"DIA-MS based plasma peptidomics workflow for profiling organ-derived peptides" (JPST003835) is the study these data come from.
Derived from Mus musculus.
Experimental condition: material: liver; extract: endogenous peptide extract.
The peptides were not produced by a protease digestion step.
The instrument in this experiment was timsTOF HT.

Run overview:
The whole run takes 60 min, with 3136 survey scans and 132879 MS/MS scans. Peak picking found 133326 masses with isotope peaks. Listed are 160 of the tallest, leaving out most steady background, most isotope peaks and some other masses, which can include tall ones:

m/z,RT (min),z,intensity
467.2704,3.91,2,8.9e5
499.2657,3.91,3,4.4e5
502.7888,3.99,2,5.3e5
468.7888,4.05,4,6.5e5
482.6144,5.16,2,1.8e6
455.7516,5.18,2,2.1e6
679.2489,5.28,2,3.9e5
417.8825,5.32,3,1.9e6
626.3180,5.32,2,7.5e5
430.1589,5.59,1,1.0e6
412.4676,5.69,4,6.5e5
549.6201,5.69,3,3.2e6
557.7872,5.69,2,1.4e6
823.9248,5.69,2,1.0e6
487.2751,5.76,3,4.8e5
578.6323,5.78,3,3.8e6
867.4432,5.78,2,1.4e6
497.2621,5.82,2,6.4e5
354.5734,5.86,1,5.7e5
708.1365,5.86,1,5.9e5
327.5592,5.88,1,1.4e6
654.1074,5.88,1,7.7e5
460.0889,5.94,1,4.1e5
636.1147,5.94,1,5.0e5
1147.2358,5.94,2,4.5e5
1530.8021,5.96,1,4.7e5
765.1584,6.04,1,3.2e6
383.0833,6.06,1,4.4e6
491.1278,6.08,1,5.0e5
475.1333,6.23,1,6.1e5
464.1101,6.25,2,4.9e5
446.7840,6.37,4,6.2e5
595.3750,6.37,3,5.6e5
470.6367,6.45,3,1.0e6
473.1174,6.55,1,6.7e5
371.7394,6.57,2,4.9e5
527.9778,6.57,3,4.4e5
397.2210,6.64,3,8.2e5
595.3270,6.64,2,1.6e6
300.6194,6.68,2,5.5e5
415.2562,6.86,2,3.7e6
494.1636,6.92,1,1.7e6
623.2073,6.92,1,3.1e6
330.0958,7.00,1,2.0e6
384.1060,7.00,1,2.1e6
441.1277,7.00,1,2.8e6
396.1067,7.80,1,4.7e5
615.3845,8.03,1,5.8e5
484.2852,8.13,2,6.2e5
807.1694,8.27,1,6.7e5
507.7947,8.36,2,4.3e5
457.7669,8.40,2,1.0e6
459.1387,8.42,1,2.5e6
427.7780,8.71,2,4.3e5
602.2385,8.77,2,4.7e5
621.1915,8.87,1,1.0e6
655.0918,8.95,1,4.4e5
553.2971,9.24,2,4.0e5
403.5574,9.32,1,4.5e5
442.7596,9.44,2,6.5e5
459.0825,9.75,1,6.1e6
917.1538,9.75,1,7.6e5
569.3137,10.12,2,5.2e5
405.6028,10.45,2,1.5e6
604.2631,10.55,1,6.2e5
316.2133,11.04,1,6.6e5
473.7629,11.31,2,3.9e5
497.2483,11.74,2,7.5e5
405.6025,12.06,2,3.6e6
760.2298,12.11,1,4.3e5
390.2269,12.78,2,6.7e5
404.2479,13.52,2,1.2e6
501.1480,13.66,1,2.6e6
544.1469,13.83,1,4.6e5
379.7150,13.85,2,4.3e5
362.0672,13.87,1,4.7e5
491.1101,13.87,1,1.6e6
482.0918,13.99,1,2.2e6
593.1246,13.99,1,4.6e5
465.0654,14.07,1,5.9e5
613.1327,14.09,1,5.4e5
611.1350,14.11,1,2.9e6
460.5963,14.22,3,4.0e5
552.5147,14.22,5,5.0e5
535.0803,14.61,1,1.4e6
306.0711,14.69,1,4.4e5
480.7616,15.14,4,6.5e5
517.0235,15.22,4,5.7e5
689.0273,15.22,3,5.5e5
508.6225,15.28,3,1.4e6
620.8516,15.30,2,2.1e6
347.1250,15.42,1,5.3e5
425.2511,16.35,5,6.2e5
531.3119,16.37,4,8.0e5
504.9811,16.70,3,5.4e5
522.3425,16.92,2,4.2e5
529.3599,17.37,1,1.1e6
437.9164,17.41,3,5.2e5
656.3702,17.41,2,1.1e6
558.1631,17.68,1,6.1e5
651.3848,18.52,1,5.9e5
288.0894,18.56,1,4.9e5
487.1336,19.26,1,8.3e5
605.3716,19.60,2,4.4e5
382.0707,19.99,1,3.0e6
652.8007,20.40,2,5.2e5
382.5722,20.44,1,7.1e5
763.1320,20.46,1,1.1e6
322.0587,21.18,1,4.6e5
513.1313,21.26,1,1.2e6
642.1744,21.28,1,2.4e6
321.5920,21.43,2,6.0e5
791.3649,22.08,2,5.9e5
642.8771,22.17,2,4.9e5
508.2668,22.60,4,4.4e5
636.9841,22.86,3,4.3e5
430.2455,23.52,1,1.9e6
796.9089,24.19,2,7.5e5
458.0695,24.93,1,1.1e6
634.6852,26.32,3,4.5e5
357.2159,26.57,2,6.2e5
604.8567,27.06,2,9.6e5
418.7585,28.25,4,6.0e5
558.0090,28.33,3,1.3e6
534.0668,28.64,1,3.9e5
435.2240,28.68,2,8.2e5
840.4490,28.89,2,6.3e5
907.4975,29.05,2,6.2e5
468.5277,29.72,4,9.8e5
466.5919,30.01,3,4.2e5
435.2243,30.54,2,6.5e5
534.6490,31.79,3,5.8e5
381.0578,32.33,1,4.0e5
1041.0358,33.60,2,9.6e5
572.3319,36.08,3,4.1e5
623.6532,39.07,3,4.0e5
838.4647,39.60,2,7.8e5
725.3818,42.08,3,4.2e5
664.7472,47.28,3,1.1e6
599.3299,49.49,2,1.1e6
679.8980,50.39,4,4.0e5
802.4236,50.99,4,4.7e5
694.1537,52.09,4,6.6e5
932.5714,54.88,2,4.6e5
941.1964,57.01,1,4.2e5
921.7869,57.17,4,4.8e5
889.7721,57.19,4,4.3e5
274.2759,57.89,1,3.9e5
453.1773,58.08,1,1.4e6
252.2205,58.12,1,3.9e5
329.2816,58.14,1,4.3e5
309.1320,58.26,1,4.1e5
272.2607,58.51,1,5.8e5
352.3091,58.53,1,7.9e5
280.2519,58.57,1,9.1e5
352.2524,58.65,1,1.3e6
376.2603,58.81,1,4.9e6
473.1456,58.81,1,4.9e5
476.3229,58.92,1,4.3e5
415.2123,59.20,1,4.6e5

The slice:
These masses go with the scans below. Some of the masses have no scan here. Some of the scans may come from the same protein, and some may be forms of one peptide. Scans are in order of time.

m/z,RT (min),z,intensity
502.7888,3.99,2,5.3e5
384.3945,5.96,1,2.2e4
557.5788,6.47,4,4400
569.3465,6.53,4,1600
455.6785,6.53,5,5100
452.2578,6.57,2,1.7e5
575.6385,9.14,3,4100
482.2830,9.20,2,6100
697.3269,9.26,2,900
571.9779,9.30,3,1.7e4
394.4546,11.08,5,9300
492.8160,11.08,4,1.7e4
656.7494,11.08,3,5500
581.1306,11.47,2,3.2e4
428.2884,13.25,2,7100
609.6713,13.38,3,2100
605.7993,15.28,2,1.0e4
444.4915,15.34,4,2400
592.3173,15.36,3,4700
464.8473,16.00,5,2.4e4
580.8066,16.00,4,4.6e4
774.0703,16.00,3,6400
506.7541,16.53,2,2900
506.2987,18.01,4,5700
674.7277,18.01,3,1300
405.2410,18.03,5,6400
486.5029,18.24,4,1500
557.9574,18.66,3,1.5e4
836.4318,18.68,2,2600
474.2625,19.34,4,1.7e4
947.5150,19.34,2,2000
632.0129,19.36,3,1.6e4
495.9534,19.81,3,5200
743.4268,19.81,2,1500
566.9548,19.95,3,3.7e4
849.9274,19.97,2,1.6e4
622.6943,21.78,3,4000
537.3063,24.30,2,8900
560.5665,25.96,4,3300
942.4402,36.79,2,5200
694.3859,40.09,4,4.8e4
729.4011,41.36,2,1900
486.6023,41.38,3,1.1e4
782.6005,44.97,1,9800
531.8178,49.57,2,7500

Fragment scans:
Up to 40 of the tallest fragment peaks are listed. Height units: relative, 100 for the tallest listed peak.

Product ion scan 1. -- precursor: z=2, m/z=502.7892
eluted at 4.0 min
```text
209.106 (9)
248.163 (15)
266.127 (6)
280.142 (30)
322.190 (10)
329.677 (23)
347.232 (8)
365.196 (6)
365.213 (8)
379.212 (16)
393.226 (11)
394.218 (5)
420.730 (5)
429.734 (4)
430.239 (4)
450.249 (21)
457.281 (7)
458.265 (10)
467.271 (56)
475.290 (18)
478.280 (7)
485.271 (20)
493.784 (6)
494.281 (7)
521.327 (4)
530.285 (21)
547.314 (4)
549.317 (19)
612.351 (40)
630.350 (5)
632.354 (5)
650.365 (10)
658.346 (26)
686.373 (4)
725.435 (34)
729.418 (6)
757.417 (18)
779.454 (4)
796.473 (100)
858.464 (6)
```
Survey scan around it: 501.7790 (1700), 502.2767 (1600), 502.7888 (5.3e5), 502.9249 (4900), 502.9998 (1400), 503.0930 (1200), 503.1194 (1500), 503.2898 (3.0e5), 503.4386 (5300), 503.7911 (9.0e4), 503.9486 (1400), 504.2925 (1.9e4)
Annotated peaks:
y(2) +TK: 248.16
y(3) +V: 347.23
y(4) +Q: 475.29
y(5) +H: 612.35
y(6) +I: 725.44
y(7) +A: 796.47
y(8) 2+ +H: 467.27
b(2) +AH: 209.11
b(3) +A: 280.14
b(4) +I: 393.23
b(5) +H: 530.29
b(6) +Q: 658.35
b(6) 2+: 329.68
b(7) +V: 757.42
b(7) 2+: 379.21
b(8) +T: 858.46
b(8) 2+: 429.73
y(4)-H2O: 457.28
y(4)-NH3: 458.27
y(7)-NH3: 779.45
b(8)-H2O 2+: 420.73
a(6): 630.35
a(7): 729.42
precursor-H2O 2+: 493.78
precursor-NH3 2+: 494.28
int(HQ): 266.13
int(HAI): 322.19
int(HQV): 365.20
int(AIHQ): 450.25
int(IHQV): 478.28
b(8) 2+ isotope: 430.24
Call: AHAIHQVTK
Reliability: 0.90
Lower-ranked matches: none found

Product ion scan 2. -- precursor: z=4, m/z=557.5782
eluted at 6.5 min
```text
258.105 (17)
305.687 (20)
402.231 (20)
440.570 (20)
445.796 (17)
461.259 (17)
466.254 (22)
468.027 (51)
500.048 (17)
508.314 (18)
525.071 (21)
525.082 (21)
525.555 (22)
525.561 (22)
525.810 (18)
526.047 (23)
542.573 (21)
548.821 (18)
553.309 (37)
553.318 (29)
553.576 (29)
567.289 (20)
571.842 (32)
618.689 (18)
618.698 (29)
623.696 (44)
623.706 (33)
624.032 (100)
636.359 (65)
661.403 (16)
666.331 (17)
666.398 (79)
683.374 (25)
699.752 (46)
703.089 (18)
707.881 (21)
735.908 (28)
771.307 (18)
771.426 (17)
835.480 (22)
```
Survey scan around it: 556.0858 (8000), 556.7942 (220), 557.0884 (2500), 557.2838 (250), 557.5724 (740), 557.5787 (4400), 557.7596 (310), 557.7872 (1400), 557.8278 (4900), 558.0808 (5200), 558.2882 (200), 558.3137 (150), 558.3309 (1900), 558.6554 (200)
Annotated peaks:
y(10) 2+: 571.84
y(11) 2+ +E: 636.36
y(13) 2+ +AQ: 735.91
y(14) 2+ +A: 771.43
y(15) 2+ +K: 835.48
y(17) 3+ +AK: 623.70
y(17) 4+: 468.03
y(18) 3+ +K: 666.40
y(18) 4+: 500.05
b(17) 3+: 618.69
precursor-NH3 4+: 553.32
Call: MVKAKKAAQEQVLNASRARK
Reliability: 0.90
Lower-ranked matches: none found

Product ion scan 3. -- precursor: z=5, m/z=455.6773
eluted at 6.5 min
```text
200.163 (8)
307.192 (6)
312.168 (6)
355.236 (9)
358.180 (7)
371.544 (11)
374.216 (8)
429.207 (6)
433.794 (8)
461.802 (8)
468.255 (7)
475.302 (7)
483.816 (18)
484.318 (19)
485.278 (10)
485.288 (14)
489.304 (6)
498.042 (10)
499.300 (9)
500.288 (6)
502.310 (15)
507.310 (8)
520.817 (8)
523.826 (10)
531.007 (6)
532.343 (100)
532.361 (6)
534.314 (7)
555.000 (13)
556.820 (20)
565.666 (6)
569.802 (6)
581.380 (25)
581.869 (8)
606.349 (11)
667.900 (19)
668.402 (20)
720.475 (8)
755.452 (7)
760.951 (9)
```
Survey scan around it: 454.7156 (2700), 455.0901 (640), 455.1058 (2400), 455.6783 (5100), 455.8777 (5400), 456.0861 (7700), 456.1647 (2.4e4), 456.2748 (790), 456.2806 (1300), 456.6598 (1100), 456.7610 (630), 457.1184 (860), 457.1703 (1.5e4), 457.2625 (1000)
Annotated peaks:
y(4): 484.32
y(5) +P: 581.38
y(8) 2+ +TKR: 483.82
y(9) 2+ +P: 532.34
y(10) 2+ +V: 581.87
y(12) 2+ +GD: 667.90
y(14) 3+ +GK: 507.31
b(4): 485.28
b(5) 2+ +K: 307.19
b(7) +AA: 755.45
b(10) 2+ +GKG: 499.30
b(11) 2+ +D: 556.82
b(11) 3+: 371.54
b(12) 2+ +V: 606.35
y(8)-NH3 2+: 475.30
y(9)-NH3 2+: 523.83
b(4)-NH3: 468.26
y(12) 2+ isotope: 668.40
Call: RAEKKAAGKGDVPTKRPPVLR
Reliability: 0.99
Lower-ranked matches: none found

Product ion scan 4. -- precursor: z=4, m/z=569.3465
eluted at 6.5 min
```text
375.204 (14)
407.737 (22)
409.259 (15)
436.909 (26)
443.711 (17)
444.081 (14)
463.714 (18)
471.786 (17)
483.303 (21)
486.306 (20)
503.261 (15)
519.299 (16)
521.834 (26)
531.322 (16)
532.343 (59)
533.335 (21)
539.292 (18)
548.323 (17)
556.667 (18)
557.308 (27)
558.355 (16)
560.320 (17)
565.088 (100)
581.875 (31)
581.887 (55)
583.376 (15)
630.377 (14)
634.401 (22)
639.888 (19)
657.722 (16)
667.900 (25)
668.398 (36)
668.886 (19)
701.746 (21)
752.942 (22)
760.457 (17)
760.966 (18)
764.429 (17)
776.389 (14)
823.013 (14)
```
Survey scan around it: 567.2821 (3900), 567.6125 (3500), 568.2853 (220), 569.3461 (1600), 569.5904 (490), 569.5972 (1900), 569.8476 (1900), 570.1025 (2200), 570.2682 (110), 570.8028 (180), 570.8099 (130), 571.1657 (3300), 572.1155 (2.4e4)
The same neutral mass as scan 3, at another charge and at about the same time. The peaks in common include scan 3's y(9) 2+, y(10) 2+ and y(12) 2+.
Annotated peaks:
y(9) 2+: 532.34
y(10) 2+ +V: 581.88
y(12) 2+ +GD: 667.90
y(14) 2+ +GK: 760.46
y(11)-H2O 2+: 630.38
precursor-NH3 4+: 565.09
int(PTKR): 483.30
y(12) 2+ isotope: 668.40
Call: RAEKKAAGKGDVPTKRPPVLR
Reliability: 0.90
Lower-ranked matches: none found

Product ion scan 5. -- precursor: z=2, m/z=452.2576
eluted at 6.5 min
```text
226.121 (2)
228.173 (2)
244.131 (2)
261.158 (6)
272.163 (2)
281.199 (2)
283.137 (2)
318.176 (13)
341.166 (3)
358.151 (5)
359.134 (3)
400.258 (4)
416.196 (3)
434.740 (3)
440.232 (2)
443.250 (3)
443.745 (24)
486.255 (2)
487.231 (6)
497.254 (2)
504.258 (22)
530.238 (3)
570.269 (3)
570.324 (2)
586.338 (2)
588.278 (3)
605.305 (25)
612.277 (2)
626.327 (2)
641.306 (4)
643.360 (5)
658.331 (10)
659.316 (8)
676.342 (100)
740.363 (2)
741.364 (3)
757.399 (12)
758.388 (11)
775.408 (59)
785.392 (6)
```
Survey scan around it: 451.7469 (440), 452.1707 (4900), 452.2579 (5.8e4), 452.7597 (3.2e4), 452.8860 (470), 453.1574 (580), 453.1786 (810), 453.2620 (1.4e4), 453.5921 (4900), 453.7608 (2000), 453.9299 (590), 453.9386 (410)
Annotated peaks:
y(2) +NK: 261.16
y(3) +G: 318.18
y(4) +W: 504.26
y(5) +T: 605.31
y(6) +A: 676.34
y(7) +V: 775.41
b(2) +KV: 228.17
b(4) +AT: 400.26
b(5) +W: 586.34
b(6) +G: 643.36
b(7) +N: 757.40
y(2)-NH3: 244.13
y(4)-NH3: 487.23
y(5)-NH3: 588.28
y(6)-H2O: 658.33
y(6)-NH3: 659.32
y(7)-NH3: 758.39
b(3)-H2O: 281.20
b(6)-NH3: 626.33
b(7)-NH3: 740.36
precursor-H2O 2+: 443.25
precursor-NH3 2+: 443.75
int(VAT): 272.16
int(WGN): 358.15
int(ATWG): 416.20
Call: KVATWGNK
Reliability: 0.99
Lower-ranked matches: none found

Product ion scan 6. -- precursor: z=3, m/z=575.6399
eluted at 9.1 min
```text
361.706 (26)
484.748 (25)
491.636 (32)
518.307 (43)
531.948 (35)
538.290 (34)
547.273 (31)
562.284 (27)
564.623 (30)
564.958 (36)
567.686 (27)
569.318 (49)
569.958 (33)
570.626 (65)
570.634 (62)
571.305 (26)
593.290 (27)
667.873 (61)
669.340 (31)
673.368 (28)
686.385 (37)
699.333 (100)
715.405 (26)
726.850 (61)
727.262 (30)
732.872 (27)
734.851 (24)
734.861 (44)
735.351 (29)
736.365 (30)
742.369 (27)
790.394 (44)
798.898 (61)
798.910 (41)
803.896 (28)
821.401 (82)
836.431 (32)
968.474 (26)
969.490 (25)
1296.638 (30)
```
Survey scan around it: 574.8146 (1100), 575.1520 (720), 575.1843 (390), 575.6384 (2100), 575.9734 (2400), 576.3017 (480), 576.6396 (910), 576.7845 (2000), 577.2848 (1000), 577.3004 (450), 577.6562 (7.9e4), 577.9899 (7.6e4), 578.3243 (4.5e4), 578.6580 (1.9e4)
Annotated peaks:
y(5): 562.28
y(7) +MK: 821.40
y(8) +F: 968.47
y(8) 2+: 484.75
y(11) +QEA: 1296.64
y(12) 2+ +T: 699.33
y(13) 2+ +A: 734.85
y(14) 2+ +K: 798.90
b(6): 686.39
y(14)-NH3 2+: 790.39
b(6)-NH3: 669.34
precursor-NH3 3+: 569.96
y(13) 2+ isotope: 735.35
Call: KKATQEAFMKRAMAN
Reliability: 0.99
Lower-ranked matches: none found

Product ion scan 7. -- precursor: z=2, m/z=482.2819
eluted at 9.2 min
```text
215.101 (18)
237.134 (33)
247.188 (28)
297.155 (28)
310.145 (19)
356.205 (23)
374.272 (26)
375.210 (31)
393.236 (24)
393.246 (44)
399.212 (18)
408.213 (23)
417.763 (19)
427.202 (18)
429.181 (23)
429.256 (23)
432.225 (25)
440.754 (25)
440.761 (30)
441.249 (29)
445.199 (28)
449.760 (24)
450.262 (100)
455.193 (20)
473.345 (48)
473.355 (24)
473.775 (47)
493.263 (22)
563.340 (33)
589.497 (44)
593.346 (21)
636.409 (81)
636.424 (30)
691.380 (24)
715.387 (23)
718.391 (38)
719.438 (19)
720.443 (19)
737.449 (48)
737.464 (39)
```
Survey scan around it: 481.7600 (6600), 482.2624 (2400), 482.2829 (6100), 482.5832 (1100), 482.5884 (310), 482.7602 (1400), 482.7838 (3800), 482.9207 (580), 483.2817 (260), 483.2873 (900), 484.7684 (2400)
Annotated peaks:
y(3) +KVK: 374.27
y(4) +V: 473.35
y(5) +Y: 636.41
y(6) +T: 737.45
y(7) 2+ +P: 417.76
b(6): 718.39
y(6)-H2O: 719.44
y(6)-NH3: 720.44
b(3)-H2O: 310.15
Call: EPTYVKVK
Reliability: 0.99
Lower-ranked matches: none found

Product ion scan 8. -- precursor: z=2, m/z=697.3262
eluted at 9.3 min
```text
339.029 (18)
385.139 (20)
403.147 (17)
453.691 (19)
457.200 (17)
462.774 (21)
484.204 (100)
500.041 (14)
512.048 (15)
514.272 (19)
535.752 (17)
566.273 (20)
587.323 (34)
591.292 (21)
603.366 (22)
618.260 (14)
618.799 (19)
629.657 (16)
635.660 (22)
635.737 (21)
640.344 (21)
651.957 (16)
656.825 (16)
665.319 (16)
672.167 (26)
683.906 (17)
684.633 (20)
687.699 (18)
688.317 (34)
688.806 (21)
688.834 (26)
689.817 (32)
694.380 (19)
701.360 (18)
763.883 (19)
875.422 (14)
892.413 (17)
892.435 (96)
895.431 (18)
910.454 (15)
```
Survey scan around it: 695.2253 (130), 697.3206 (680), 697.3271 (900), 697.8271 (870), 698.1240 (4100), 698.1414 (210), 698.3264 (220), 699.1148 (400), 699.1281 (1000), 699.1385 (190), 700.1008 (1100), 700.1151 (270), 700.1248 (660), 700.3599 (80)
Annotated peaks:
y(5): 587.32
y(8) +GTM[+15.9949]: 892.44
b(4): 403.15
b(4)-H2O: 385.14
b(5)-H2O: 484.20
precursor-CH4SO 2+: 665.32
precursor-H2O 2+: 688.32
precursor-NH3 2+: 688.81
Call: ADESVGTM[+15.9949]GNRLQ
Reliability: 0.90
Lower-ranked matches: none found

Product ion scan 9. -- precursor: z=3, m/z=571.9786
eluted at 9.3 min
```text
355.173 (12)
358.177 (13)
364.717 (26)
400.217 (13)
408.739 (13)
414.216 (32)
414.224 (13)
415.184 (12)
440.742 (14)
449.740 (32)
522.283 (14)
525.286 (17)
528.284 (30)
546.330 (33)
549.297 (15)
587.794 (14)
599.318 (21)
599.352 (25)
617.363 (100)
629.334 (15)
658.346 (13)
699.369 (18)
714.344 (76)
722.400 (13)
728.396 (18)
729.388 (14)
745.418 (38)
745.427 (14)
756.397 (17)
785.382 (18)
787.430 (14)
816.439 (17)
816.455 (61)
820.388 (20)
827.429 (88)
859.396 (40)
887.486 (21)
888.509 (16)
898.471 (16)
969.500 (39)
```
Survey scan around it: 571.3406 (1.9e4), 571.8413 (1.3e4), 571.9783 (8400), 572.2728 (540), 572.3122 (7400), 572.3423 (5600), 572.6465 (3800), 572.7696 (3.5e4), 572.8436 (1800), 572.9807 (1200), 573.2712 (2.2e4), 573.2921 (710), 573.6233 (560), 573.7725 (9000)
Annotated peaks:
y(5): 546.33
y(6) +A: 617.36
y(7) +Q: 745.42
y(8) +A: 816.46
y(8) 2+: 408.74
y(9) +A: 887.49
y(13) 2+: 658.35
y(14) 2+ +K: 722.40
b(5): 528.28
b(6) +A: 599.32
b(7) +D: 714.34
b(8) +L: 827.43
b(8) 2+: 414.22
b(9) +A: 898.47
b(9) 2+: 449.74
b(10) +A: 969.50
y(6)-H2O: 599.35
y(7)-NH3: 728.40
y(8)-NH3 2+: 400.22
y(11)-H2O 2+: 549.30
Call: AAQKEADLAAQAEAAKK
Reliability: 0.99
Lower-ranked matches: none found

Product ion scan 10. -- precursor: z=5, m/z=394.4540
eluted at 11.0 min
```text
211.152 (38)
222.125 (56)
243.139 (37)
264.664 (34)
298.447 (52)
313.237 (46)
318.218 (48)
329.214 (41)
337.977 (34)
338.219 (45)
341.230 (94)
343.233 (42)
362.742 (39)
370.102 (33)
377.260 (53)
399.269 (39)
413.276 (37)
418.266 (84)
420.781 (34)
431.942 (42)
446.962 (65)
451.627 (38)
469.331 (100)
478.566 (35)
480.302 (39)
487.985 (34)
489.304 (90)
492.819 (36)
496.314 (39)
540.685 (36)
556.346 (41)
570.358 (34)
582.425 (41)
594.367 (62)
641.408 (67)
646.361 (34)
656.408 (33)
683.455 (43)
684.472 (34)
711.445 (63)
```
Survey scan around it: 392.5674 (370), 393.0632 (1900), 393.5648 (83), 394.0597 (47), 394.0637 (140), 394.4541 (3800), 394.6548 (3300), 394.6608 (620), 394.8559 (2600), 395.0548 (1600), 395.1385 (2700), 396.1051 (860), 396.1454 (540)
Annotated peaks:
y(4): 418.27
y(5) +A: 489.30
b(3) +RIA: 341.23
b(4) +K: 469.33
b(6) +LE: 711.45
b(11) 3+: 413.28
y(11)-H2O 2+: 556.35
a(3): 313.24
a(6): 683.46
precursor 4+: 492.82
int(TKL): 343.23
int(KAKA): 399.27
Call: RIAKLEKAKAKELATKLG
Reliability: 0.90
Lower-ranked matches: none found

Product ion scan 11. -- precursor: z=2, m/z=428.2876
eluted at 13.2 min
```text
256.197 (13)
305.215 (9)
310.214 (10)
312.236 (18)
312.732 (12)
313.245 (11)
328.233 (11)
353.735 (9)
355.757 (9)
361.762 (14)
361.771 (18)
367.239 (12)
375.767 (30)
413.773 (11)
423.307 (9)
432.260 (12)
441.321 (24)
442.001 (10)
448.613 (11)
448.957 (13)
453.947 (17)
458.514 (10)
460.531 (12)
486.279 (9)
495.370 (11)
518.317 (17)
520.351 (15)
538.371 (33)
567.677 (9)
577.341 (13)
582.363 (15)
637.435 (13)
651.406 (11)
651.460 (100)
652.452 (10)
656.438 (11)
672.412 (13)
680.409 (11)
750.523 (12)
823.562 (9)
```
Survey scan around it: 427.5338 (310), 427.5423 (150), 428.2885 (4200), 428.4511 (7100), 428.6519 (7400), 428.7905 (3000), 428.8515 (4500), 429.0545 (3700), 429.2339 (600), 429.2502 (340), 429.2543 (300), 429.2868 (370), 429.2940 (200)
Annotated peaks:
y(6): 656.44
b(3) +AKK: 328.23
b(4) +I: 441.32
b(5) +P: 538.37
b(6) +I: 651.46
b(7) +V: 750.52
b(7) 2+: 375.77
b(4)-H2O: 423.31
int(PIV): 310.21
Call: AKKIPIVS
Reliability: 0.95
Lower-ranked matches: none found

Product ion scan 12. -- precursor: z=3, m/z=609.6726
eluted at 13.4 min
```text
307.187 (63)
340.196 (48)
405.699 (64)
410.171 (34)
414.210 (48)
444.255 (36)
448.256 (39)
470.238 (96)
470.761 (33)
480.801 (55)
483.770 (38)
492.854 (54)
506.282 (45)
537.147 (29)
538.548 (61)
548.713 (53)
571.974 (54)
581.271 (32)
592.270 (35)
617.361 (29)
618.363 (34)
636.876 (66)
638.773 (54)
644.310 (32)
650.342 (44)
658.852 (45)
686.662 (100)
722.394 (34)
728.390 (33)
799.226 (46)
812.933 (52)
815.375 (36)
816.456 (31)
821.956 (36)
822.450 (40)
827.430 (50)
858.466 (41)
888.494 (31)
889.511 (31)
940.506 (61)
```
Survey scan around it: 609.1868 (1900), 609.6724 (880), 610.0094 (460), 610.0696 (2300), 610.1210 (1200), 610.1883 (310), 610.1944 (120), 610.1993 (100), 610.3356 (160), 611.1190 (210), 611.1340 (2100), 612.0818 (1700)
Relative to scan 9, the neutral mass is about 113.08 Da heavier. Recurring here: scan 9's y(6), y(8) and y(14) 2+. Moved by the same mass, divided by the ion's charge: scan 9's b(7) to 827.43 (b(8) here), b(8) to 940.51 (b(9) here), b(8) 2+ to 470.76 (b(9) 2+ here), b(9) 2+ to 506.28 (b(10) 2+ here).
Annotated peaks:
y(6): 617.36
y(8) +AQ: 816.46
y(9) 2+ +A: 444.26
y(14) 2+: 722.39
y(16) 2+ +AQ: 821.96
y(17) 3+ +A: 571.97
b(8): 827.43
b(8) 2+: 414.21
b(9) +L: 940.51
b(9) 2+: 470.76
b(10) 2+ +A: 506.28
y(7)-NH3: 728.39
y(16)-H2O 2+: 812.93
b(8)-NH3 2+: 405.70
y(16) 2+ isotope: 822.45
Call: LAAQKEADLAAQAEAAKK
Reliability: 0.90
Lower-ranked matches: none found

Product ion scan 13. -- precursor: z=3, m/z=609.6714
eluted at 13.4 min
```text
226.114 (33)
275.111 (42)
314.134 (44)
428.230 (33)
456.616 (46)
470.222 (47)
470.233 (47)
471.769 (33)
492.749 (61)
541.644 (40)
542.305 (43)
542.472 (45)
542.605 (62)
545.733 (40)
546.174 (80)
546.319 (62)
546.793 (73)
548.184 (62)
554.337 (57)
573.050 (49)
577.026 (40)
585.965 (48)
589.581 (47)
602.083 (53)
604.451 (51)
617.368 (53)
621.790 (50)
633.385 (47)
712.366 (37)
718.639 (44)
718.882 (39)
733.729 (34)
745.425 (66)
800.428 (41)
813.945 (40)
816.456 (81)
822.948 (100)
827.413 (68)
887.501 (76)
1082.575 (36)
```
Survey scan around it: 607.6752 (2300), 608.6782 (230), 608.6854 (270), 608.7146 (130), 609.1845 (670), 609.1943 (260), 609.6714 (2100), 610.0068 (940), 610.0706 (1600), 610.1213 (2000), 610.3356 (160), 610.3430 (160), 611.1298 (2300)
The same precursor as scan 12 and at about the same time. Recurring here: that scan's b(8), y(6) and y(8).
Annotated peaks:
y(5): 546.32
y(6) +A: 617.37
y(7) +Q: 745.43
y(8) +A: 816.46
y(9) +A: 887.50
b(8): 827.41
b(11) +LAA: 1082.58
Call: LAAQKEADLAAQAEAAKK
Reliability: 0.90
Lower-ranked matches: none found

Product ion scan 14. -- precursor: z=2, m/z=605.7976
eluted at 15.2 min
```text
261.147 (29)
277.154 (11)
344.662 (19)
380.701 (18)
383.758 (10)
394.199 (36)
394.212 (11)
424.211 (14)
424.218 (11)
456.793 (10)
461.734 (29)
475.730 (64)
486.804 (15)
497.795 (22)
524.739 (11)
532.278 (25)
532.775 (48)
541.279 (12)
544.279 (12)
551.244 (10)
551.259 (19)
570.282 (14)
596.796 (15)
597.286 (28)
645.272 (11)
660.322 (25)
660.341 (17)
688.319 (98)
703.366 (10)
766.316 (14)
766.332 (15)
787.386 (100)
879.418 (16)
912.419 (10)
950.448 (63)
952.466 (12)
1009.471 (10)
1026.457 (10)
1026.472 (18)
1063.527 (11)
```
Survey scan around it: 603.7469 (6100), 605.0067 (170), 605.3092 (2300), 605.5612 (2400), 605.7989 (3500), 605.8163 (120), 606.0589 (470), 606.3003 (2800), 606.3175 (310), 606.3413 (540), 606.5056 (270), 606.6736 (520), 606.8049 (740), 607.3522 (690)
Annotated peaks:
y(2) +LE: 261.15
y(3) +Y: 424.21
y(5) +HV: 660.34
y(7) +DH: 912.42
y(8) +N: 1026.46
y(9) 2+ +L: 570.28
b(5): 551.26
b(6) +H: 688.32
b(6) 2+: 344.66
b(7) +V: 787.39
b(7) 2+: 394.20
b(8) +Y: 950.45
b(8) 2+: 475.73
b(9) +L: 1063.53
b(9) 2+: 532.28
a(6): 660.32
precursor-H2O 2+: 596.80
precursor-NH3 2+: 597.29
int(YL): 277.15
Call: ALNDHHVYLE
Reliability: 0.99
Lower-ranked matches: none found

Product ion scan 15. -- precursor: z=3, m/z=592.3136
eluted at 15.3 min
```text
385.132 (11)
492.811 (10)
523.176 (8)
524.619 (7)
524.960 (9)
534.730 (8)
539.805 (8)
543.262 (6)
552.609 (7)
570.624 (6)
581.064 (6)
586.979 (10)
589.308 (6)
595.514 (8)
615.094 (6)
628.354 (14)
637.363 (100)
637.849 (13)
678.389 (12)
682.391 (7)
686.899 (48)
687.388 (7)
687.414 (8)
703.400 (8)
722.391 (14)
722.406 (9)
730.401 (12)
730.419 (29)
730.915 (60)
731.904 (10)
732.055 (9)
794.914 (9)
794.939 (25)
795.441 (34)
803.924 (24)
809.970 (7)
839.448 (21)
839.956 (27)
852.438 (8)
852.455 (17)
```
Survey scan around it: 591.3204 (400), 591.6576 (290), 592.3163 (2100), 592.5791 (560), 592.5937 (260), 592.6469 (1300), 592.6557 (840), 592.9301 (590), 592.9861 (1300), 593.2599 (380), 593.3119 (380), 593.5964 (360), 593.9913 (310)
Annotated peaks:
y(8) 2+: 492.81
y(11) 2+ +GTM: 637.36
y(12) 2+ +V: 686.90
y(13) 2+ +S: 730.42
y(14) 2+ +E: 794.94
y(15) 2+ +D: 852.44
y(11)-H2O 2+: 628.35
y(12)-NH3 2+: 678.39
b(4)-H2O: 385.13
y(14) 2+ isotope: 795.44
Call: ADESVGTMGNRLQRIK
Reliability: 0.90
Lower-ranked matches: none found

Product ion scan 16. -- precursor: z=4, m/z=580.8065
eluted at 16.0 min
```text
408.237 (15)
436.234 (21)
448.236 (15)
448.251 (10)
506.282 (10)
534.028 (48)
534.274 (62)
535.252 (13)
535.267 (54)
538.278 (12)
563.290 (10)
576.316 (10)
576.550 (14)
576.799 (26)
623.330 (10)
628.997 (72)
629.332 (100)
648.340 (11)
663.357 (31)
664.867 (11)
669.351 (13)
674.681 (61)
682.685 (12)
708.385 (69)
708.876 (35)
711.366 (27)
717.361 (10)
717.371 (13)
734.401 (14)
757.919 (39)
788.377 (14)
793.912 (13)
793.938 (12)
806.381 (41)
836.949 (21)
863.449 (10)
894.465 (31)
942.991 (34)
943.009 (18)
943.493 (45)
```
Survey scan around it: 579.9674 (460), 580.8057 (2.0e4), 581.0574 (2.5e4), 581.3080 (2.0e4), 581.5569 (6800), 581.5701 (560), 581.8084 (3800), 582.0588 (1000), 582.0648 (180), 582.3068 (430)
Annotated peaks:
y(3) +WRS: 448.24
y(4) +S: 535.27
y(5) +K: 663.36
y(6) +A: 734.40
y(10) 2+: 664.87
y(11) 2+ +S: 708.39
y(12) 2+ +V: 757.92
y(14) 2+ +SA: 836.95
y(15) 2+ +D: 894.47
y(16) 2+ +P: 942.99
y(16) 3+: 629.00
y(17) 3+ +H: 674.68
y(18) 3+ +Q: 717.37
y(18) 4+: 538.28
b(4): 436.23
b(8): 806.38
b(12) 2+: 648.34
b(14) 2+ +YK: 793.91
b(8)-H2O: 788.38
a(4): 408.24
precursor-NH3 4+: 576.55
precursor-NH3 4+ isotope: 576.80
y(16) 3+ isotope: 629.33
y(16) 2+ isotope: 943.49
Call: GIQHPDSAVSFRYKAKSWRS
Reliability: 0.99
Lower-ranked matches: none found

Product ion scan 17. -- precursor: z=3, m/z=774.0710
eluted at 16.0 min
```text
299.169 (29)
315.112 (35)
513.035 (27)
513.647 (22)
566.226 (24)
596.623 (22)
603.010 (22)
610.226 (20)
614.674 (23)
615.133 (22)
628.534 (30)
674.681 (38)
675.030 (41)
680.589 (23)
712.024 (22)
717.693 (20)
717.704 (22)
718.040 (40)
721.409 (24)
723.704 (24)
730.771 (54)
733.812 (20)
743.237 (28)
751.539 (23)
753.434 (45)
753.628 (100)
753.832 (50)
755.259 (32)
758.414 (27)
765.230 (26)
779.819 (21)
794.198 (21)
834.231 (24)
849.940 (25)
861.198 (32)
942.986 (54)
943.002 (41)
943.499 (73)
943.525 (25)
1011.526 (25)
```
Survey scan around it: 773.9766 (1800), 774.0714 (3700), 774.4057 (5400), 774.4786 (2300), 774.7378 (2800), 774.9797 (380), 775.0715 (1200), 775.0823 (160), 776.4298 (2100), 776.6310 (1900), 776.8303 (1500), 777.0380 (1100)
Annotated peaks:
y(16) 2+: 942.99
y(17) 2+ +H: 1011.53
y(17) 3+: 674.68
b(3) +GIQ: 299.17
Call: GIQHPDSAVSFRYKAKSWRS
Reliability: 0.60
Lower-ranked matches: none found

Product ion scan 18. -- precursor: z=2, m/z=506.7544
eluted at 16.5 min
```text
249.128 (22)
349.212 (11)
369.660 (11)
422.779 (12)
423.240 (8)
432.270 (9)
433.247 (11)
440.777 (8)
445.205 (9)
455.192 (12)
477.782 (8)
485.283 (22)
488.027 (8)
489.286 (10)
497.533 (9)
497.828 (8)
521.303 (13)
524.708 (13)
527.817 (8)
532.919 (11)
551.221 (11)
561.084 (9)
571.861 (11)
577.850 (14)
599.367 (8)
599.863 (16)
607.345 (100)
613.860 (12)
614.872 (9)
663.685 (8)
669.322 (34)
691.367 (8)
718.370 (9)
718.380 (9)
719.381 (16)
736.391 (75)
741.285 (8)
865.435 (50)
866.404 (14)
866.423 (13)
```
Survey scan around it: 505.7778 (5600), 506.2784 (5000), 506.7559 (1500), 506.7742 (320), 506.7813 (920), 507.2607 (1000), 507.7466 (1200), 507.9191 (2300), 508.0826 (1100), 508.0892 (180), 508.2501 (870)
Annotated peaks:
y(5): 607.35
y(6) +E: 736.39
y(7) +E: 865.44
b(7): 866.40
y(6)-H2O: 718.38
a(2): 249.13
Call: FEEPTYVK
Reliability: 0.99
Lower-ranked matches: none found

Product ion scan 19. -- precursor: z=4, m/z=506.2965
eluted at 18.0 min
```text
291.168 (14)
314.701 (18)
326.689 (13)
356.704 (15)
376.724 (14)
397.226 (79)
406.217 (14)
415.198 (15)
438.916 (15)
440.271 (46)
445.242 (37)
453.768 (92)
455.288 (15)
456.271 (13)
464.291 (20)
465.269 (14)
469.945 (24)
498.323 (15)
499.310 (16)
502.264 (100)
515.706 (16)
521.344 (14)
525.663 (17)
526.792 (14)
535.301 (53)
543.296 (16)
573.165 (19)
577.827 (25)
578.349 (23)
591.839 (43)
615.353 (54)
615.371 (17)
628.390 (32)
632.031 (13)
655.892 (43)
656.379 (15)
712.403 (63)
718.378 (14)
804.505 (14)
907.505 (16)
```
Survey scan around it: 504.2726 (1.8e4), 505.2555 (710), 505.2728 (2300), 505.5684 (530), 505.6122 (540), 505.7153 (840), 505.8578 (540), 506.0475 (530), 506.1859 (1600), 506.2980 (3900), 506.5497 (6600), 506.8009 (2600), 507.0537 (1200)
Annotated peaks:
y(3) +SGK: 291.17
y(5) +PG: 445.24
y(6) +G: 502.26
y(7) +L: 615.35
y(8) +P: 712.40
y(8) 2+: 356.70
y(12) 2+: 615.37
y(13) 3+ +H: 456.27
b(5): 543.30
b(6) +I: 656.38
b(7) 2+ +H: 397.23
b(8) 2+ +L: 453.77
b(9) 2+ +Y: 535.30
b(10) 2+ +L: 591.84
b(11) 2+ +K: 655.89
b(12) 3+ +P: 469.95
b(9)-NH3 2+: 526.79
a(6): 628.39
Call: RSKNGIHLYLKPLGPGSGK
Reliability: 0.99
Lower-ranked matches: none found

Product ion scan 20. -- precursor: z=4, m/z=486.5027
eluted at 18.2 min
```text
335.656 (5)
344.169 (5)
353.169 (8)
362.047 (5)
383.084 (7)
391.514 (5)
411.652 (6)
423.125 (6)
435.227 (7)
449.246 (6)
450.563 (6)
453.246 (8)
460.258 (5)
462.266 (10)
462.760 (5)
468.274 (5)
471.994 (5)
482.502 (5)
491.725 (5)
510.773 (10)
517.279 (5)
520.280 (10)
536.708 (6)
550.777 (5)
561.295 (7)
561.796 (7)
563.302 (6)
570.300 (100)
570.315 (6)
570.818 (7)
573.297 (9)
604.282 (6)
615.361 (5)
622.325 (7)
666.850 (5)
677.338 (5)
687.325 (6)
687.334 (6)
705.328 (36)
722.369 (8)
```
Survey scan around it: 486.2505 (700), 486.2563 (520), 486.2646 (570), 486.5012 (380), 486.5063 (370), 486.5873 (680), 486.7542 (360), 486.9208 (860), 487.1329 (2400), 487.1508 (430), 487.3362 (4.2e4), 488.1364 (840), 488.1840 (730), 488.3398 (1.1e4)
Annotated peaks:
y(3) +HRR: 468.27
y(8) 2+: 462.27
y(10) 2+ +TD: 570.30
b(5): 604.28
b(6) +T: 705.33
b(6) 2+: 353.17
y(6)-NH3: 722.37
y(9)-H2O 2+: 510.77
y(10)-H2O 2+: 561.30
y(10)-NH3 2+: 561.80
b(6)-H2O: 687.33
b(6)-H2O 2+: 344.17
a(6): 677.34
Call: ERGFNTVTDAIGVDHRR
Reliability: 0.90
Lower-ranked matches: none found

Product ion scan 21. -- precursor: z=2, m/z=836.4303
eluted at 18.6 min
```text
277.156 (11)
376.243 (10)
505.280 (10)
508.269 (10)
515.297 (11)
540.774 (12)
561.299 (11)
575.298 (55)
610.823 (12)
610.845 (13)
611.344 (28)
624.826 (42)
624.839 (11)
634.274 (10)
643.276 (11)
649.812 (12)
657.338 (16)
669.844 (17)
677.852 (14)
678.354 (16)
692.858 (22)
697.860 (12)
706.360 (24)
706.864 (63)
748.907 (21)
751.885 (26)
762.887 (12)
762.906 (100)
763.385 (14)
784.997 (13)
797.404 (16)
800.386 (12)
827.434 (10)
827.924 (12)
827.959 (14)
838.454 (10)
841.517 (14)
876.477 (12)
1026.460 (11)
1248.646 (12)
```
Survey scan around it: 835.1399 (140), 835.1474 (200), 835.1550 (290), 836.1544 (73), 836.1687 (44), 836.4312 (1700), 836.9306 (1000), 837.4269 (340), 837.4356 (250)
Relative to scan 14, this peptide measures about 461.27 Da heavier. The peaks in common include scan 14's y(8). Moved by the same mass, divided by the ion's charge: that scan's b(6) 2+ to 575.30 (b(10) 2+ here), b(7) to 1248.65 (b(11) here), b(7) 2+ to 624.83 (b(11) 2+ here), b(8) 2+ to 706.36 (b(12) 2+ here), b(9) 2+ to 762.91 (b(13) 2+ here).
Annotated peaks:
y(6): 797.40
y(8) +ND: 1026.46
y(11) 2+ +KAL: 669.84
b(10) 2+: 575.30
b(11) +V: 1248.65
b(11) 2+: 624.83
b(12) 2+ +Y: 706.36
b(13) 2+ +L: 762.91
b(5)-H2O: 515.30
b(12)-NH3 2+: 697.86
precursor-H2O 2+: 827.43
precursor-NH3 2+: 827.92
int(YL): 277.16
Call: AVYKALNDHHVYLE
Reliability: 0.99
Lower-ranked matches: none found

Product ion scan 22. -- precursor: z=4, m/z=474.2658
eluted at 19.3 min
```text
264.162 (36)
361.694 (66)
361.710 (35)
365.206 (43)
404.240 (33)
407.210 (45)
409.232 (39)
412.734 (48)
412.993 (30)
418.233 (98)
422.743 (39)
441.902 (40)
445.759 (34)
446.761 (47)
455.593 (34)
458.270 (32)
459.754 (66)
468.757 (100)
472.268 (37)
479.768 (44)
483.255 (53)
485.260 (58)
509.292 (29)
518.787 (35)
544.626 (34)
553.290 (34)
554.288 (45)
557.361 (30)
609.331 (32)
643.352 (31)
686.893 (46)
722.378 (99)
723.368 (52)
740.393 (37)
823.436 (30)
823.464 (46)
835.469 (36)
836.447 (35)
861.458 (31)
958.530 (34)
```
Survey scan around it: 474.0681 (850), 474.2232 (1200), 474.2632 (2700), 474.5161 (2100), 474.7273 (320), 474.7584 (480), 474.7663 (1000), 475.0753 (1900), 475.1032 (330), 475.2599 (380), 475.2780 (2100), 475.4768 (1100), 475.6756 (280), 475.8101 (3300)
Annotated peaks:
y(7): 861.46
y(8) +P: 958.53
y(8) 2+: 479.77
b(3) +[+42.0106]-AHR: 407.21
b(4) +F: 554.29
b(6) +PA: 722.38
b(6) 2+: 361.69
b(7) +L: 835.47
b(7) 2+: 418.23
b(8) 2+ +T: 468.76
y(4)-H2O: 458.27
b(7)-H2O 2+: 409.23
b(8)-H2O 2+: 459.75
int(RFPA): 472.27
int(PALTPE): 609.33
Call: [+42.0106]-AHRFPALTPEQKKELS
Reliability: 0.90
Lower-ranked matches: none found

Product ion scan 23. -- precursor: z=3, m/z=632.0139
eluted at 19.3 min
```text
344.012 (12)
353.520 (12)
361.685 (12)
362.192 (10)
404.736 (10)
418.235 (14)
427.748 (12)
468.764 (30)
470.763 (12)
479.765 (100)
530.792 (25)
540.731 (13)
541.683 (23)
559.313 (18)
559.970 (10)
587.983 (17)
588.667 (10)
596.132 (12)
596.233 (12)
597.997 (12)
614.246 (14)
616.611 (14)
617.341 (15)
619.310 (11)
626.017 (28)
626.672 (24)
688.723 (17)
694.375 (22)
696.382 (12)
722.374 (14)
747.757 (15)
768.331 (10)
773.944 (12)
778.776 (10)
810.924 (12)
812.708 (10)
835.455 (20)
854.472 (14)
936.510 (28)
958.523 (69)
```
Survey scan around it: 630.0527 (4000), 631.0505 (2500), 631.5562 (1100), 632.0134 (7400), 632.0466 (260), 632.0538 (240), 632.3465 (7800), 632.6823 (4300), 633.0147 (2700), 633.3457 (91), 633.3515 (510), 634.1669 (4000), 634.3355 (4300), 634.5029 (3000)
The same neutral mass as scan 22, in a different charge state and at about the same time. The peaks in common include scan 22's b(6), b(6) 2+, b(7), b(7) 2+, b(8) 2+, y(8) and y(8) 2+.
Annotated peaks:
y(8): 958.52
y(8) 2+: 479.77
b(6): 722.37
b(6) 2+: 361.69
b(7) +L: 835.46
b(7) 2+: 418.24
b(8) +T: 936.51
b(8) 2+: 468.76
y(8)-H2O 2+: 470.76
a(6): 694.38
precursor-H2O 3+: 626.02
Call: [+42.0106]-AHRFPALTPEQKKELS
Reliability: 0.60
Lower-ranked matches: none found

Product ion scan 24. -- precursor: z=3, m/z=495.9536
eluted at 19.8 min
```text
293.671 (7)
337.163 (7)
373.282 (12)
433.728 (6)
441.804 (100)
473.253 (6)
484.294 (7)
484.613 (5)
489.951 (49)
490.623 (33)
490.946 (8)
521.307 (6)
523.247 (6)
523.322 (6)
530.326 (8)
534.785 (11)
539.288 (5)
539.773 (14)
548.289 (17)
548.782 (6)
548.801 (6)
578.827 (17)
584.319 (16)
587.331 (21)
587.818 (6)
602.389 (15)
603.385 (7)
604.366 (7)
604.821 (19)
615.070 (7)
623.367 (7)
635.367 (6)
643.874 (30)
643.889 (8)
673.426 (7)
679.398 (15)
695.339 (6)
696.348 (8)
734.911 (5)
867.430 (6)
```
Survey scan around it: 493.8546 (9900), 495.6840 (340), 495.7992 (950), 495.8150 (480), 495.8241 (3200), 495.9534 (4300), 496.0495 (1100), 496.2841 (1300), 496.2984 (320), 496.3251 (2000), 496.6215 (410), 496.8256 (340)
Annotated peaks:
y(3) +LLK: 373.28
y(5) +TQ: 602.39
y(6) +A: 673.43
y(10) 2+: 587.33
y(11) 2+ +L: 643.87
y(12) 2+ +A: 679.40
b(5): 584.32
y(9)-NH3 2+: 521.31
y(10)-NH3 2+: 578.83
y(11)-NH3 2+: 635.37
b(6)-NH3: 695.34
b(8)-NH3: 867.43
b(8)-H2O 2+: 433.73
b(10)-H2O 2+: 548.29
b(10)-NH3 2+: 548.78
b(11)-H2O 2+: 604.82
precursor-H2O 3+: 489.95
Call: QALDRQTATQLLK
Reliability: 0.99
Lower-ranked matches: none found

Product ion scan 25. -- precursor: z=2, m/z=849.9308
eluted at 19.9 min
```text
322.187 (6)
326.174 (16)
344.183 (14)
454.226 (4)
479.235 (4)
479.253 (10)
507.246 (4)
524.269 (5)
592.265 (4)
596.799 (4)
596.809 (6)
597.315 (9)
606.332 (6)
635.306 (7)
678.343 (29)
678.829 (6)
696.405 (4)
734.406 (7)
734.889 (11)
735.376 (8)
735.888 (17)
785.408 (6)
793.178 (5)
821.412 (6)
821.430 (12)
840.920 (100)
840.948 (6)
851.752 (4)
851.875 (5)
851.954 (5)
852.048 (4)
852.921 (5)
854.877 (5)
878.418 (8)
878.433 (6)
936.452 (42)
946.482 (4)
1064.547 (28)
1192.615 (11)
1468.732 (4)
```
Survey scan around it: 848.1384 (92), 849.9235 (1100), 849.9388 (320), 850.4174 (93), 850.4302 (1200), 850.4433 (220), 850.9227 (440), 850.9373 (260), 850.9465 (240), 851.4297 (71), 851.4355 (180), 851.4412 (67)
Annotated peaks:
y(2) +FR: 322.19
y(5) +GNL: 606.33
y(6) +Q: 734.41
y(7) +S: 821.43
y(8) +D: 936.45
y(9) +K: 1064.55
y(10) +Q: 1192.62
y(10) 2+: 596.81
y(11) 2+ +Y: 678.34
y(12) +L: 1468.73
y(12) 2+: 734.89
y(13) 2+ +T: 785.41
b(3) +ETL: 344.18
b(4) +Y: 507.25
b(5) +Q: 635.31
b(7) +KD: 878.42
y(9)-NH3 2+: 524.27
b(3)-H2O: 326.17
a(4): 479.25
precursor-H2O 2+: 840.92
y(10) 2+ isotope: 597.32
Call: ETLYQKDSQGNLFR
Reliability: 0.99
Lower-ranked matches: none found

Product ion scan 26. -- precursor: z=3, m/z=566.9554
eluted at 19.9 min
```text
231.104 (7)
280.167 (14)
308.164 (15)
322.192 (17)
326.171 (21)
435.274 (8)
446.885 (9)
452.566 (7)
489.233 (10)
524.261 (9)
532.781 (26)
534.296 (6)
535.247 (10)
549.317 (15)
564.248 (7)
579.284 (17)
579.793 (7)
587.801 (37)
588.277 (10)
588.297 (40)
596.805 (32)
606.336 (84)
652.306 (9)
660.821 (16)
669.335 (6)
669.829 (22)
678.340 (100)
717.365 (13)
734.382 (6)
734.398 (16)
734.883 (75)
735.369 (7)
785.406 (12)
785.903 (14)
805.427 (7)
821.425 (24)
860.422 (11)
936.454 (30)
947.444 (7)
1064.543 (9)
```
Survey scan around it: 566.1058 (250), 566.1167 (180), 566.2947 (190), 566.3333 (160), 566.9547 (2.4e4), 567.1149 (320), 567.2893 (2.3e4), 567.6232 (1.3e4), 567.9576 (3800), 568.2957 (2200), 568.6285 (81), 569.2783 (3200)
Same neutral mass as scan 25, at another charge and at about the same time. The peaks in common include that scan's y(6), y(7), y(8), y(9), y(10) 2+, y(11) 2+, y(12) 2+ and y(13) 2+.
Annotated peaks:
y(2) +FR: 322.19
y(3) +L: 435.27
y(4) +N: 549.32
y(5) +G: 606.34
y(6) +Q: 734.40
y(7) +S: 821.43
y(8) +D: 936.45
y(9) +K: 1064.54
y(9) 2+: 532.78
y(10) 2+ +Q: 596.81
y(11) 2+ +Y: 678.34
y(12) 2+ +L: 734.88
y(13) 2+ +T: 785.41
y(6)-NH3: 717.37
y(9)-NH3 2+: 524.26
y(10)-H2O 2+: 587.80
y(10)-NH3 2+: 588.30
y(11)-H2O 2+: 669.34
y(11)-NH3 2+: 669.83
b(3)-H2O: 326.17
b(4)-H2O: 489.23
b(7)-H2O: 860.42
b(8)-H2O: 947.44
y(13) 2+ isotope: 785.90
Call: ETLYQKDSQGNLFR
Reliability: 0.99
Lower-ranked matches: none found

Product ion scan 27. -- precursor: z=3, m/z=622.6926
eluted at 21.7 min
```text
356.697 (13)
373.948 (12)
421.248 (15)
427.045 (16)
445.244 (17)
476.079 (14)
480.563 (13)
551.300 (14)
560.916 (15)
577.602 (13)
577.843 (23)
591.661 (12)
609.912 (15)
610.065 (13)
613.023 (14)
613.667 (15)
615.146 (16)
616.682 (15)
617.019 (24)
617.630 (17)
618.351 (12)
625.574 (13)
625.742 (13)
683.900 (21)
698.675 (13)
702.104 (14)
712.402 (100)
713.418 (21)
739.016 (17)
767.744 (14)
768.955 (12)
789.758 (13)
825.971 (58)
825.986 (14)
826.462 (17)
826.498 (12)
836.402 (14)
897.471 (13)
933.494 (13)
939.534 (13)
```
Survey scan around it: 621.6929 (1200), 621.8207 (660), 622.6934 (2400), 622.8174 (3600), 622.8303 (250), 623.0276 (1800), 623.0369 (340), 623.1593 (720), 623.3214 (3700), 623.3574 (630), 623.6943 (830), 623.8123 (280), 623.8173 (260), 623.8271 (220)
Compared with scan 19, this peptide measures about 156.10 Da lighter. Shared peaks include scan 19's y(5) and y(8). Moved by the same mass, divided by the ion's charge: scan 19's b(11) 2+ to 577.84 (b(10) 2+ here).
Annotated peaks:
y(5): 445.24
y(8) +PLG: 712.40
y(13) 2+: 683.90
y(15) 2+ +GI: 768.96
y(16) 2+ +N: 825.97
b(10) 2+: 577.84
precursor-NH3 3+: 617.02
Call: SKNGIHLYLKPLGPGSGK
Reliability: 0.90
Lower-ranked matches: none found

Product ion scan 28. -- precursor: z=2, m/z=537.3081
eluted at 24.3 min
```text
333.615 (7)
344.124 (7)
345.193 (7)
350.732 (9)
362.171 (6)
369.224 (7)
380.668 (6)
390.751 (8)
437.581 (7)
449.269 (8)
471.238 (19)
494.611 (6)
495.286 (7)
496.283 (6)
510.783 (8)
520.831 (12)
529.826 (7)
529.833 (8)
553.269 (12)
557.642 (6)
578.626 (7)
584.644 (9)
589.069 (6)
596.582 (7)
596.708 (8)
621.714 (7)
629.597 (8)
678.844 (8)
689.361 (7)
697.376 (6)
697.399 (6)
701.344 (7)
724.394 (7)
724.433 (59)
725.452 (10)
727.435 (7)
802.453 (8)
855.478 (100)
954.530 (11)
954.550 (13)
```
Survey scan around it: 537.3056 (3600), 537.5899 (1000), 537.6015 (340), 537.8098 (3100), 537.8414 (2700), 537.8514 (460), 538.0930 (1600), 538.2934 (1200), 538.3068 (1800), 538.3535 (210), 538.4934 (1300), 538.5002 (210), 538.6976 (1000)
Annotated peaks:
y(6): 689.36
y(6) 2+: 345.19
y(7) +L: 802.45
b(7): 724.43
b(8) +M: 855.48
b(9) +V: 954.55
y(8)-H2O 2+: 449.27
int(KPNM): 471.24
Call: GTLLKPNMVT
Reliability: 0.99
Lower-ranked matches: none found

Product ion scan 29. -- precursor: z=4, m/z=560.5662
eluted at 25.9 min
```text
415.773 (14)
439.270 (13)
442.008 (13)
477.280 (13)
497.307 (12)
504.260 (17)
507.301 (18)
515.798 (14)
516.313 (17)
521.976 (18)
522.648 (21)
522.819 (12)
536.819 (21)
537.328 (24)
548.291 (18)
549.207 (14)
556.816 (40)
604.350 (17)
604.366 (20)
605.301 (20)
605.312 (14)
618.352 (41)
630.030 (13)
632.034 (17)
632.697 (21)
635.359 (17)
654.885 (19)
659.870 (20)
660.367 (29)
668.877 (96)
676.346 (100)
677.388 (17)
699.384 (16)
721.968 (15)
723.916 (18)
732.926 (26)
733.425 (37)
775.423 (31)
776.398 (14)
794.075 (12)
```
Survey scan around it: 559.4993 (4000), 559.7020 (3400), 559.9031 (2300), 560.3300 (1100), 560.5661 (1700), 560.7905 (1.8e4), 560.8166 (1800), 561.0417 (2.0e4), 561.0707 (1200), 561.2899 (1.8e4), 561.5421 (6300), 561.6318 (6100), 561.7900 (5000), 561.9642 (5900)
Relative to scan 5, this peptide measures about 1335.74 Da heavier. The peaks in common include scan 5's y(4), y(5), y(6) and y(7).
Annotated peaks:
y(4): 504.26
y(5) +T: 605.30
y(6) +A: 676.35
y(7) +V: 775.42
b(9) 2+: 536.82
b(10) 2+ +Y: 618.35
b(11) 2+ +T: 668.88
b(12) 2+ +K: 732.93
b(13) 3+ +V: 521.98
b(17) 3+: 660.37
b(11)-H2O 2+: 659.87
b(12)-H2O 2+: 723.92
b(12) 2+ isotope: 733.43
Call: TSRFLRTPLYTKVATWGNK
Reliability: 0.90
Lower-ranked matches: none found

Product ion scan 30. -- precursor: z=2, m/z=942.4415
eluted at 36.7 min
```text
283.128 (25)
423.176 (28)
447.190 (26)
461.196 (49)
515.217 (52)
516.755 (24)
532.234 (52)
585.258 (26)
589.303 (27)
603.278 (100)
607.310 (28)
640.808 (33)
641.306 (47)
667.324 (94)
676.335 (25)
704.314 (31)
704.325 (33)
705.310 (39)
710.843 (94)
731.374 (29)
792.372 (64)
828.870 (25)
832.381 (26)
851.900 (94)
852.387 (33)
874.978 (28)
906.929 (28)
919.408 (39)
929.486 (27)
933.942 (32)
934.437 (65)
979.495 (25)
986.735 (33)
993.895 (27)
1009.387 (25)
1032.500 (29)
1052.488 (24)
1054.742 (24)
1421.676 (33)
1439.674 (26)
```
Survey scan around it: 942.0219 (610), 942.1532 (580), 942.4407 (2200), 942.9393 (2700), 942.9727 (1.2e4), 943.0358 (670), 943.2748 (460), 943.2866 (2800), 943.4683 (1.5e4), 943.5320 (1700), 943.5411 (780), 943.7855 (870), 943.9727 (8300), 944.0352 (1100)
Annotated peaks:
y(2) +TY: 283.13
y(6): 705.31
y(7) +F: 852.39
y(9) +SL: 1052.49
b(6): 461.20
b(7) +A: 532.23
b(8) +A: 603.28
b(9) +T: 704.33
b(10) +Q: 832.38
b(11) +S: 919.41
b(12) +L: 1032.50
y(4)-H2O: 515.22
b(8)-H2O: 585.26
b(16)-NH3: 1421.68
Call: TGSSGAAATQSLFTASYTY
Reliability: 0.99
Lower-ranked matches: none found

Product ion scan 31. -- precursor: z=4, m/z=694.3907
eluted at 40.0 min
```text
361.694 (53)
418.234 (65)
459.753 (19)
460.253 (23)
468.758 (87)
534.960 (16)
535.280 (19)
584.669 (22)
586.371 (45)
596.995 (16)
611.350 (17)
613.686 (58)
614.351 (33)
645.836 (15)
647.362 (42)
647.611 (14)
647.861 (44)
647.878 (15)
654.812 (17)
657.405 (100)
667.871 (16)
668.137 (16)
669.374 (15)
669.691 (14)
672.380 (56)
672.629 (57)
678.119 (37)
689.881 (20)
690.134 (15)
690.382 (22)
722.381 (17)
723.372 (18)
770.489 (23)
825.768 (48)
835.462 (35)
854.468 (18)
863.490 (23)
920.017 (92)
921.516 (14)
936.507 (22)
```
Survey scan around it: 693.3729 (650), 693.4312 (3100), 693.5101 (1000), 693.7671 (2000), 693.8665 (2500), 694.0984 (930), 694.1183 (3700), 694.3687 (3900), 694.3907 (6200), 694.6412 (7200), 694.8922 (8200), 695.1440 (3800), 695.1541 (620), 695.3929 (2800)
Compared with scan 22, the neutral mass is about 880.50 Da heavier. Recurring here: scan 22's b(6), b(6) 2+, b(7), b(7) 2+ and b(8) 2+. Moved by the same mass, divided by the ion's charge: that scan's y(8) 2+ to 920.02 (y(16) 2+ here).
Annotated peaks:
y(5): 586.37
y(6) +A: 657.41
y(7) +I: 770.49
y(16) 2+: 920.02
y(16) 3+: 613.69
y(17) 3+ +T: 647.36
b(6): 722.38
b(6) 2+: 361.69
b(7) +L: 835.46
b(7) 2+: 418.23
b(8) +T: 936.51
b(8) 2+: 468.76
b(11) 2+ +PEQ: 645.84
b(15) 3+: 597.00
b(8)-H2O 2+: 459.75
precursor-H2O 4+: 689.88
precursor-NH3 4+: 690.13
int(PEQKK): 611.35
precursor-NH3 4+ isotope: 690.38
Call: [+42.0106]-AHRFPALTPEQKKELSEIAQRIVA
Reliability: 0.90
Lower-ranked matches: none found

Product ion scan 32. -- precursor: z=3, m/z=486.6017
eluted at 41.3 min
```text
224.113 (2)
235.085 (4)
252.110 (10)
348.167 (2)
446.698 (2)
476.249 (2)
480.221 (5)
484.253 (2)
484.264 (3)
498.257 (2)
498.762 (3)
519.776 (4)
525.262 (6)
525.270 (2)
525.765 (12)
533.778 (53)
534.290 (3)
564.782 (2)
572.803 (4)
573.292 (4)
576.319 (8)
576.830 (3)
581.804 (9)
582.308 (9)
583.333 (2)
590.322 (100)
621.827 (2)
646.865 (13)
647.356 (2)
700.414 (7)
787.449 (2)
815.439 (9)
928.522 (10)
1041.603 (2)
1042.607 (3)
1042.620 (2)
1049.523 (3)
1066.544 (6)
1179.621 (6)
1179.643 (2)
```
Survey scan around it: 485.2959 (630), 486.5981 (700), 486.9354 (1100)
Annotated peaks:
b(2) +NH: 252.11
b(4) +LD: 480.22
b(8) 2+: 498.26
b(9) +A: 1066.54
b(9) 2+: 533.78
b(10) +L: 1179.62
b(10) 2+: 590.32
b(11) 2+ +L: 646.87
b(2)-NH3: 235.09
b(3)-NH3: 348.17
b(9)-NH3: 1049.52
b(9)-NH3 2+: 525.26
b(10)-NH3 2+: 581.80
a(2): 224.11
b(10)-NH3 2+ isotope: 582.31
Call: NHLDYRPVALLF
Reliability: 0.99
Lower-ranked matches: none found

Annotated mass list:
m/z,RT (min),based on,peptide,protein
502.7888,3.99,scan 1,AHAIHQVTK,Got2
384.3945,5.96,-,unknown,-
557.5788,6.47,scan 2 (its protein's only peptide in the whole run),MVKAKKAAQEQVLNASRARK,Dnajc2 (rests on one peptide)
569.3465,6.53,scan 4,RAEKKAAGKGDVPTKRPPVLR,Rpl7a
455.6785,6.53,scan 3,RAEKKAAGKGDVPTKRPPVLR,Rpl7a
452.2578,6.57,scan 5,KVATWGNK,Gstm4
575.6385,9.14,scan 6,KKATQEAFMKRAMAN,Aldob
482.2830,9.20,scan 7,EPTYVKVK,Mtco1
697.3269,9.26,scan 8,ADESVGTM[+15.9949]GNRLQ,Aldob
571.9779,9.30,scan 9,AAQKEADLAAQAEAAKK,Mrpl11
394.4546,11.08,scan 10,RIAKLEKAKAKELATKLG,Rpl7a
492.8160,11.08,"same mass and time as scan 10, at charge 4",RIAKLEKAKAKELATKLG,Rpl7a
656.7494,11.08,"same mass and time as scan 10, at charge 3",RIAKLEKAKAKELATKLG,Rpl7a
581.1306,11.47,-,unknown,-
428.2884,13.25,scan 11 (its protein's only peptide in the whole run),AKKIPIVS,Pdzk1 (rests on one peptide)
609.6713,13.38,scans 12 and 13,LAAQKEADLAAQAEAAKK,Mrpl11
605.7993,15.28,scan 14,ALNDHHVYLE,Aldob
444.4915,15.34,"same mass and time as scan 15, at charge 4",ADESVGTMGNRLQRIK,Aldob
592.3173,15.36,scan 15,ADESVGTMGNRLQRIK,Aldob
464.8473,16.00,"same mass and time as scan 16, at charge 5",GIQHPDSAVSFRYKAKSWRS,Cyp7b1
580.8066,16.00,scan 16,GIQHPDSAVSFRYKAKSWRS,Cyp7b1
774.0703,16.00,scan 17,GIQHPDSAVSFRYKAKSWRS (uncertain),"Cyp7b1, if the peptide is right"
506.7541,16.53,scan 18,FEEPTYVK,Mtco1
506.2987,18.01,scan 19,RSKNGIHLYLKPLGPGSGK,Cyp4b1
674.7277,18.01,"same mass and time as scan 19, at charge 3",RSKNGIHLYLKPLGPGSGK,Cyp4b1
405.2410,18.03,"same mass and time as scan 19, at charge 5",RSKNGIHLYLKPLGPGSGK,Cyp4b1
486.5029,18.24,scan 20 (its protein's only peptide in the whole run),ERGFNTVTDAIGVDHRR,Dhodh (rests on one peptide)
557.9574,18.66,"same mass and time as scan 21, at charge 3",AVYKALNDHHVYLE,Aldob
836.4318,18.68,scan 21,AVYKALNDHHVYLE,Aldob
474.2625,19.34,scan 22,[+42.0106]-AHRFPALTPEQKKELS,Aldob
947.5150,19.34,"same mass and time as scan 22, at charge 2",[+42.0106]-AHRFPALTPEQKKELS,Aldob
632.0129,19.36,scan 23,[+42.0106]-AHRFPALTPEQKKELS (uncertain),"Aldob, if the peptide is right"
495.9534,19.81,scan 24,QALDRQTATQLLK,Rpl7a
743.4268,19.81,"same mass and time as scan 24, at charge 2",QALDRQTATQLLK,Rpl7a
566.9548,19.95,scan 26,ETLYQKDSQGNLFR,Aldob
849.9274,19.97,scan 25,ETLYQKDSQGNLFR,Aldob
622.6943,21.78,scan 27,SKNGIHLYLKPLGPGSGK,Cyp4b1
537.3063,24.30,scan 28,GTLLKPNMVT,Aldob (or a close relative)
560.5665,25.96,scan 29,TSRFLRTPLYTKVATWGNK,Gstm4
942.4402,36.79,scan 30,TGSSGAAATQSLFTASYTY,Aldob
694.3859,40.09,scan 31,[+42.0106]-AHRFPALTPEQKKELSEIAQRIVA,Aldob
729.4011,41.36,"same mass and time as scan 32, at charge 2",NHLDYRPVALLF,Pten
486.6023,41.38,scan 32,NHLDYRPVALLF,Pten
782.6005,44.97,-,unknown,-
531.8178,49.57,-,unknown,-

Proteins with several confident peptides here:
- Scans 3, 4, 10 and 24: 3 peptides of Large ribosomal subunit protein eL8 (Rpl7a, P12970). These scans cover residues 85-97, 117-137 and 249-266 of its 266 residues.
- Scans 5 and 29: 2 peptides of Glutathione S-transferase Mu 4 (Gstm4, Q8R5I6). These scans cover residues 200-218 of its 218 residues.
- Scans 6, 8, 14, 15, 21, 22, 25, 26, 28, 30 and 31: 10 peptides of Fructose-bisphosphate aldolase B (Aldob, Q91Y97). These scans cover residues 2-25, 33-48, 82-95, 212-235, 321-335 and 346-364 of its 364 residues. 1 of the peptides could also come from a close relative. Scan 23 may belong here too.
- Scans 7 and 18: 2 peptides of Cytochrome c oxidase subunit 1 (Mtco1, P00397). These scans cover residues 505-514 of its 514 residues.
- Scans 9, 12 and 13: 2 peptides of Large ribosomal subunit protein uL11m (Mrpl11, Q9CQF0). These scans cover residues 175-192 of its 192 residues.
- Scans 19 and 27: 2 peptides of Cytochrome P450 4B1 (Cyp4b1, Q64462). These scans cover residues 493-511 of its 511 residues.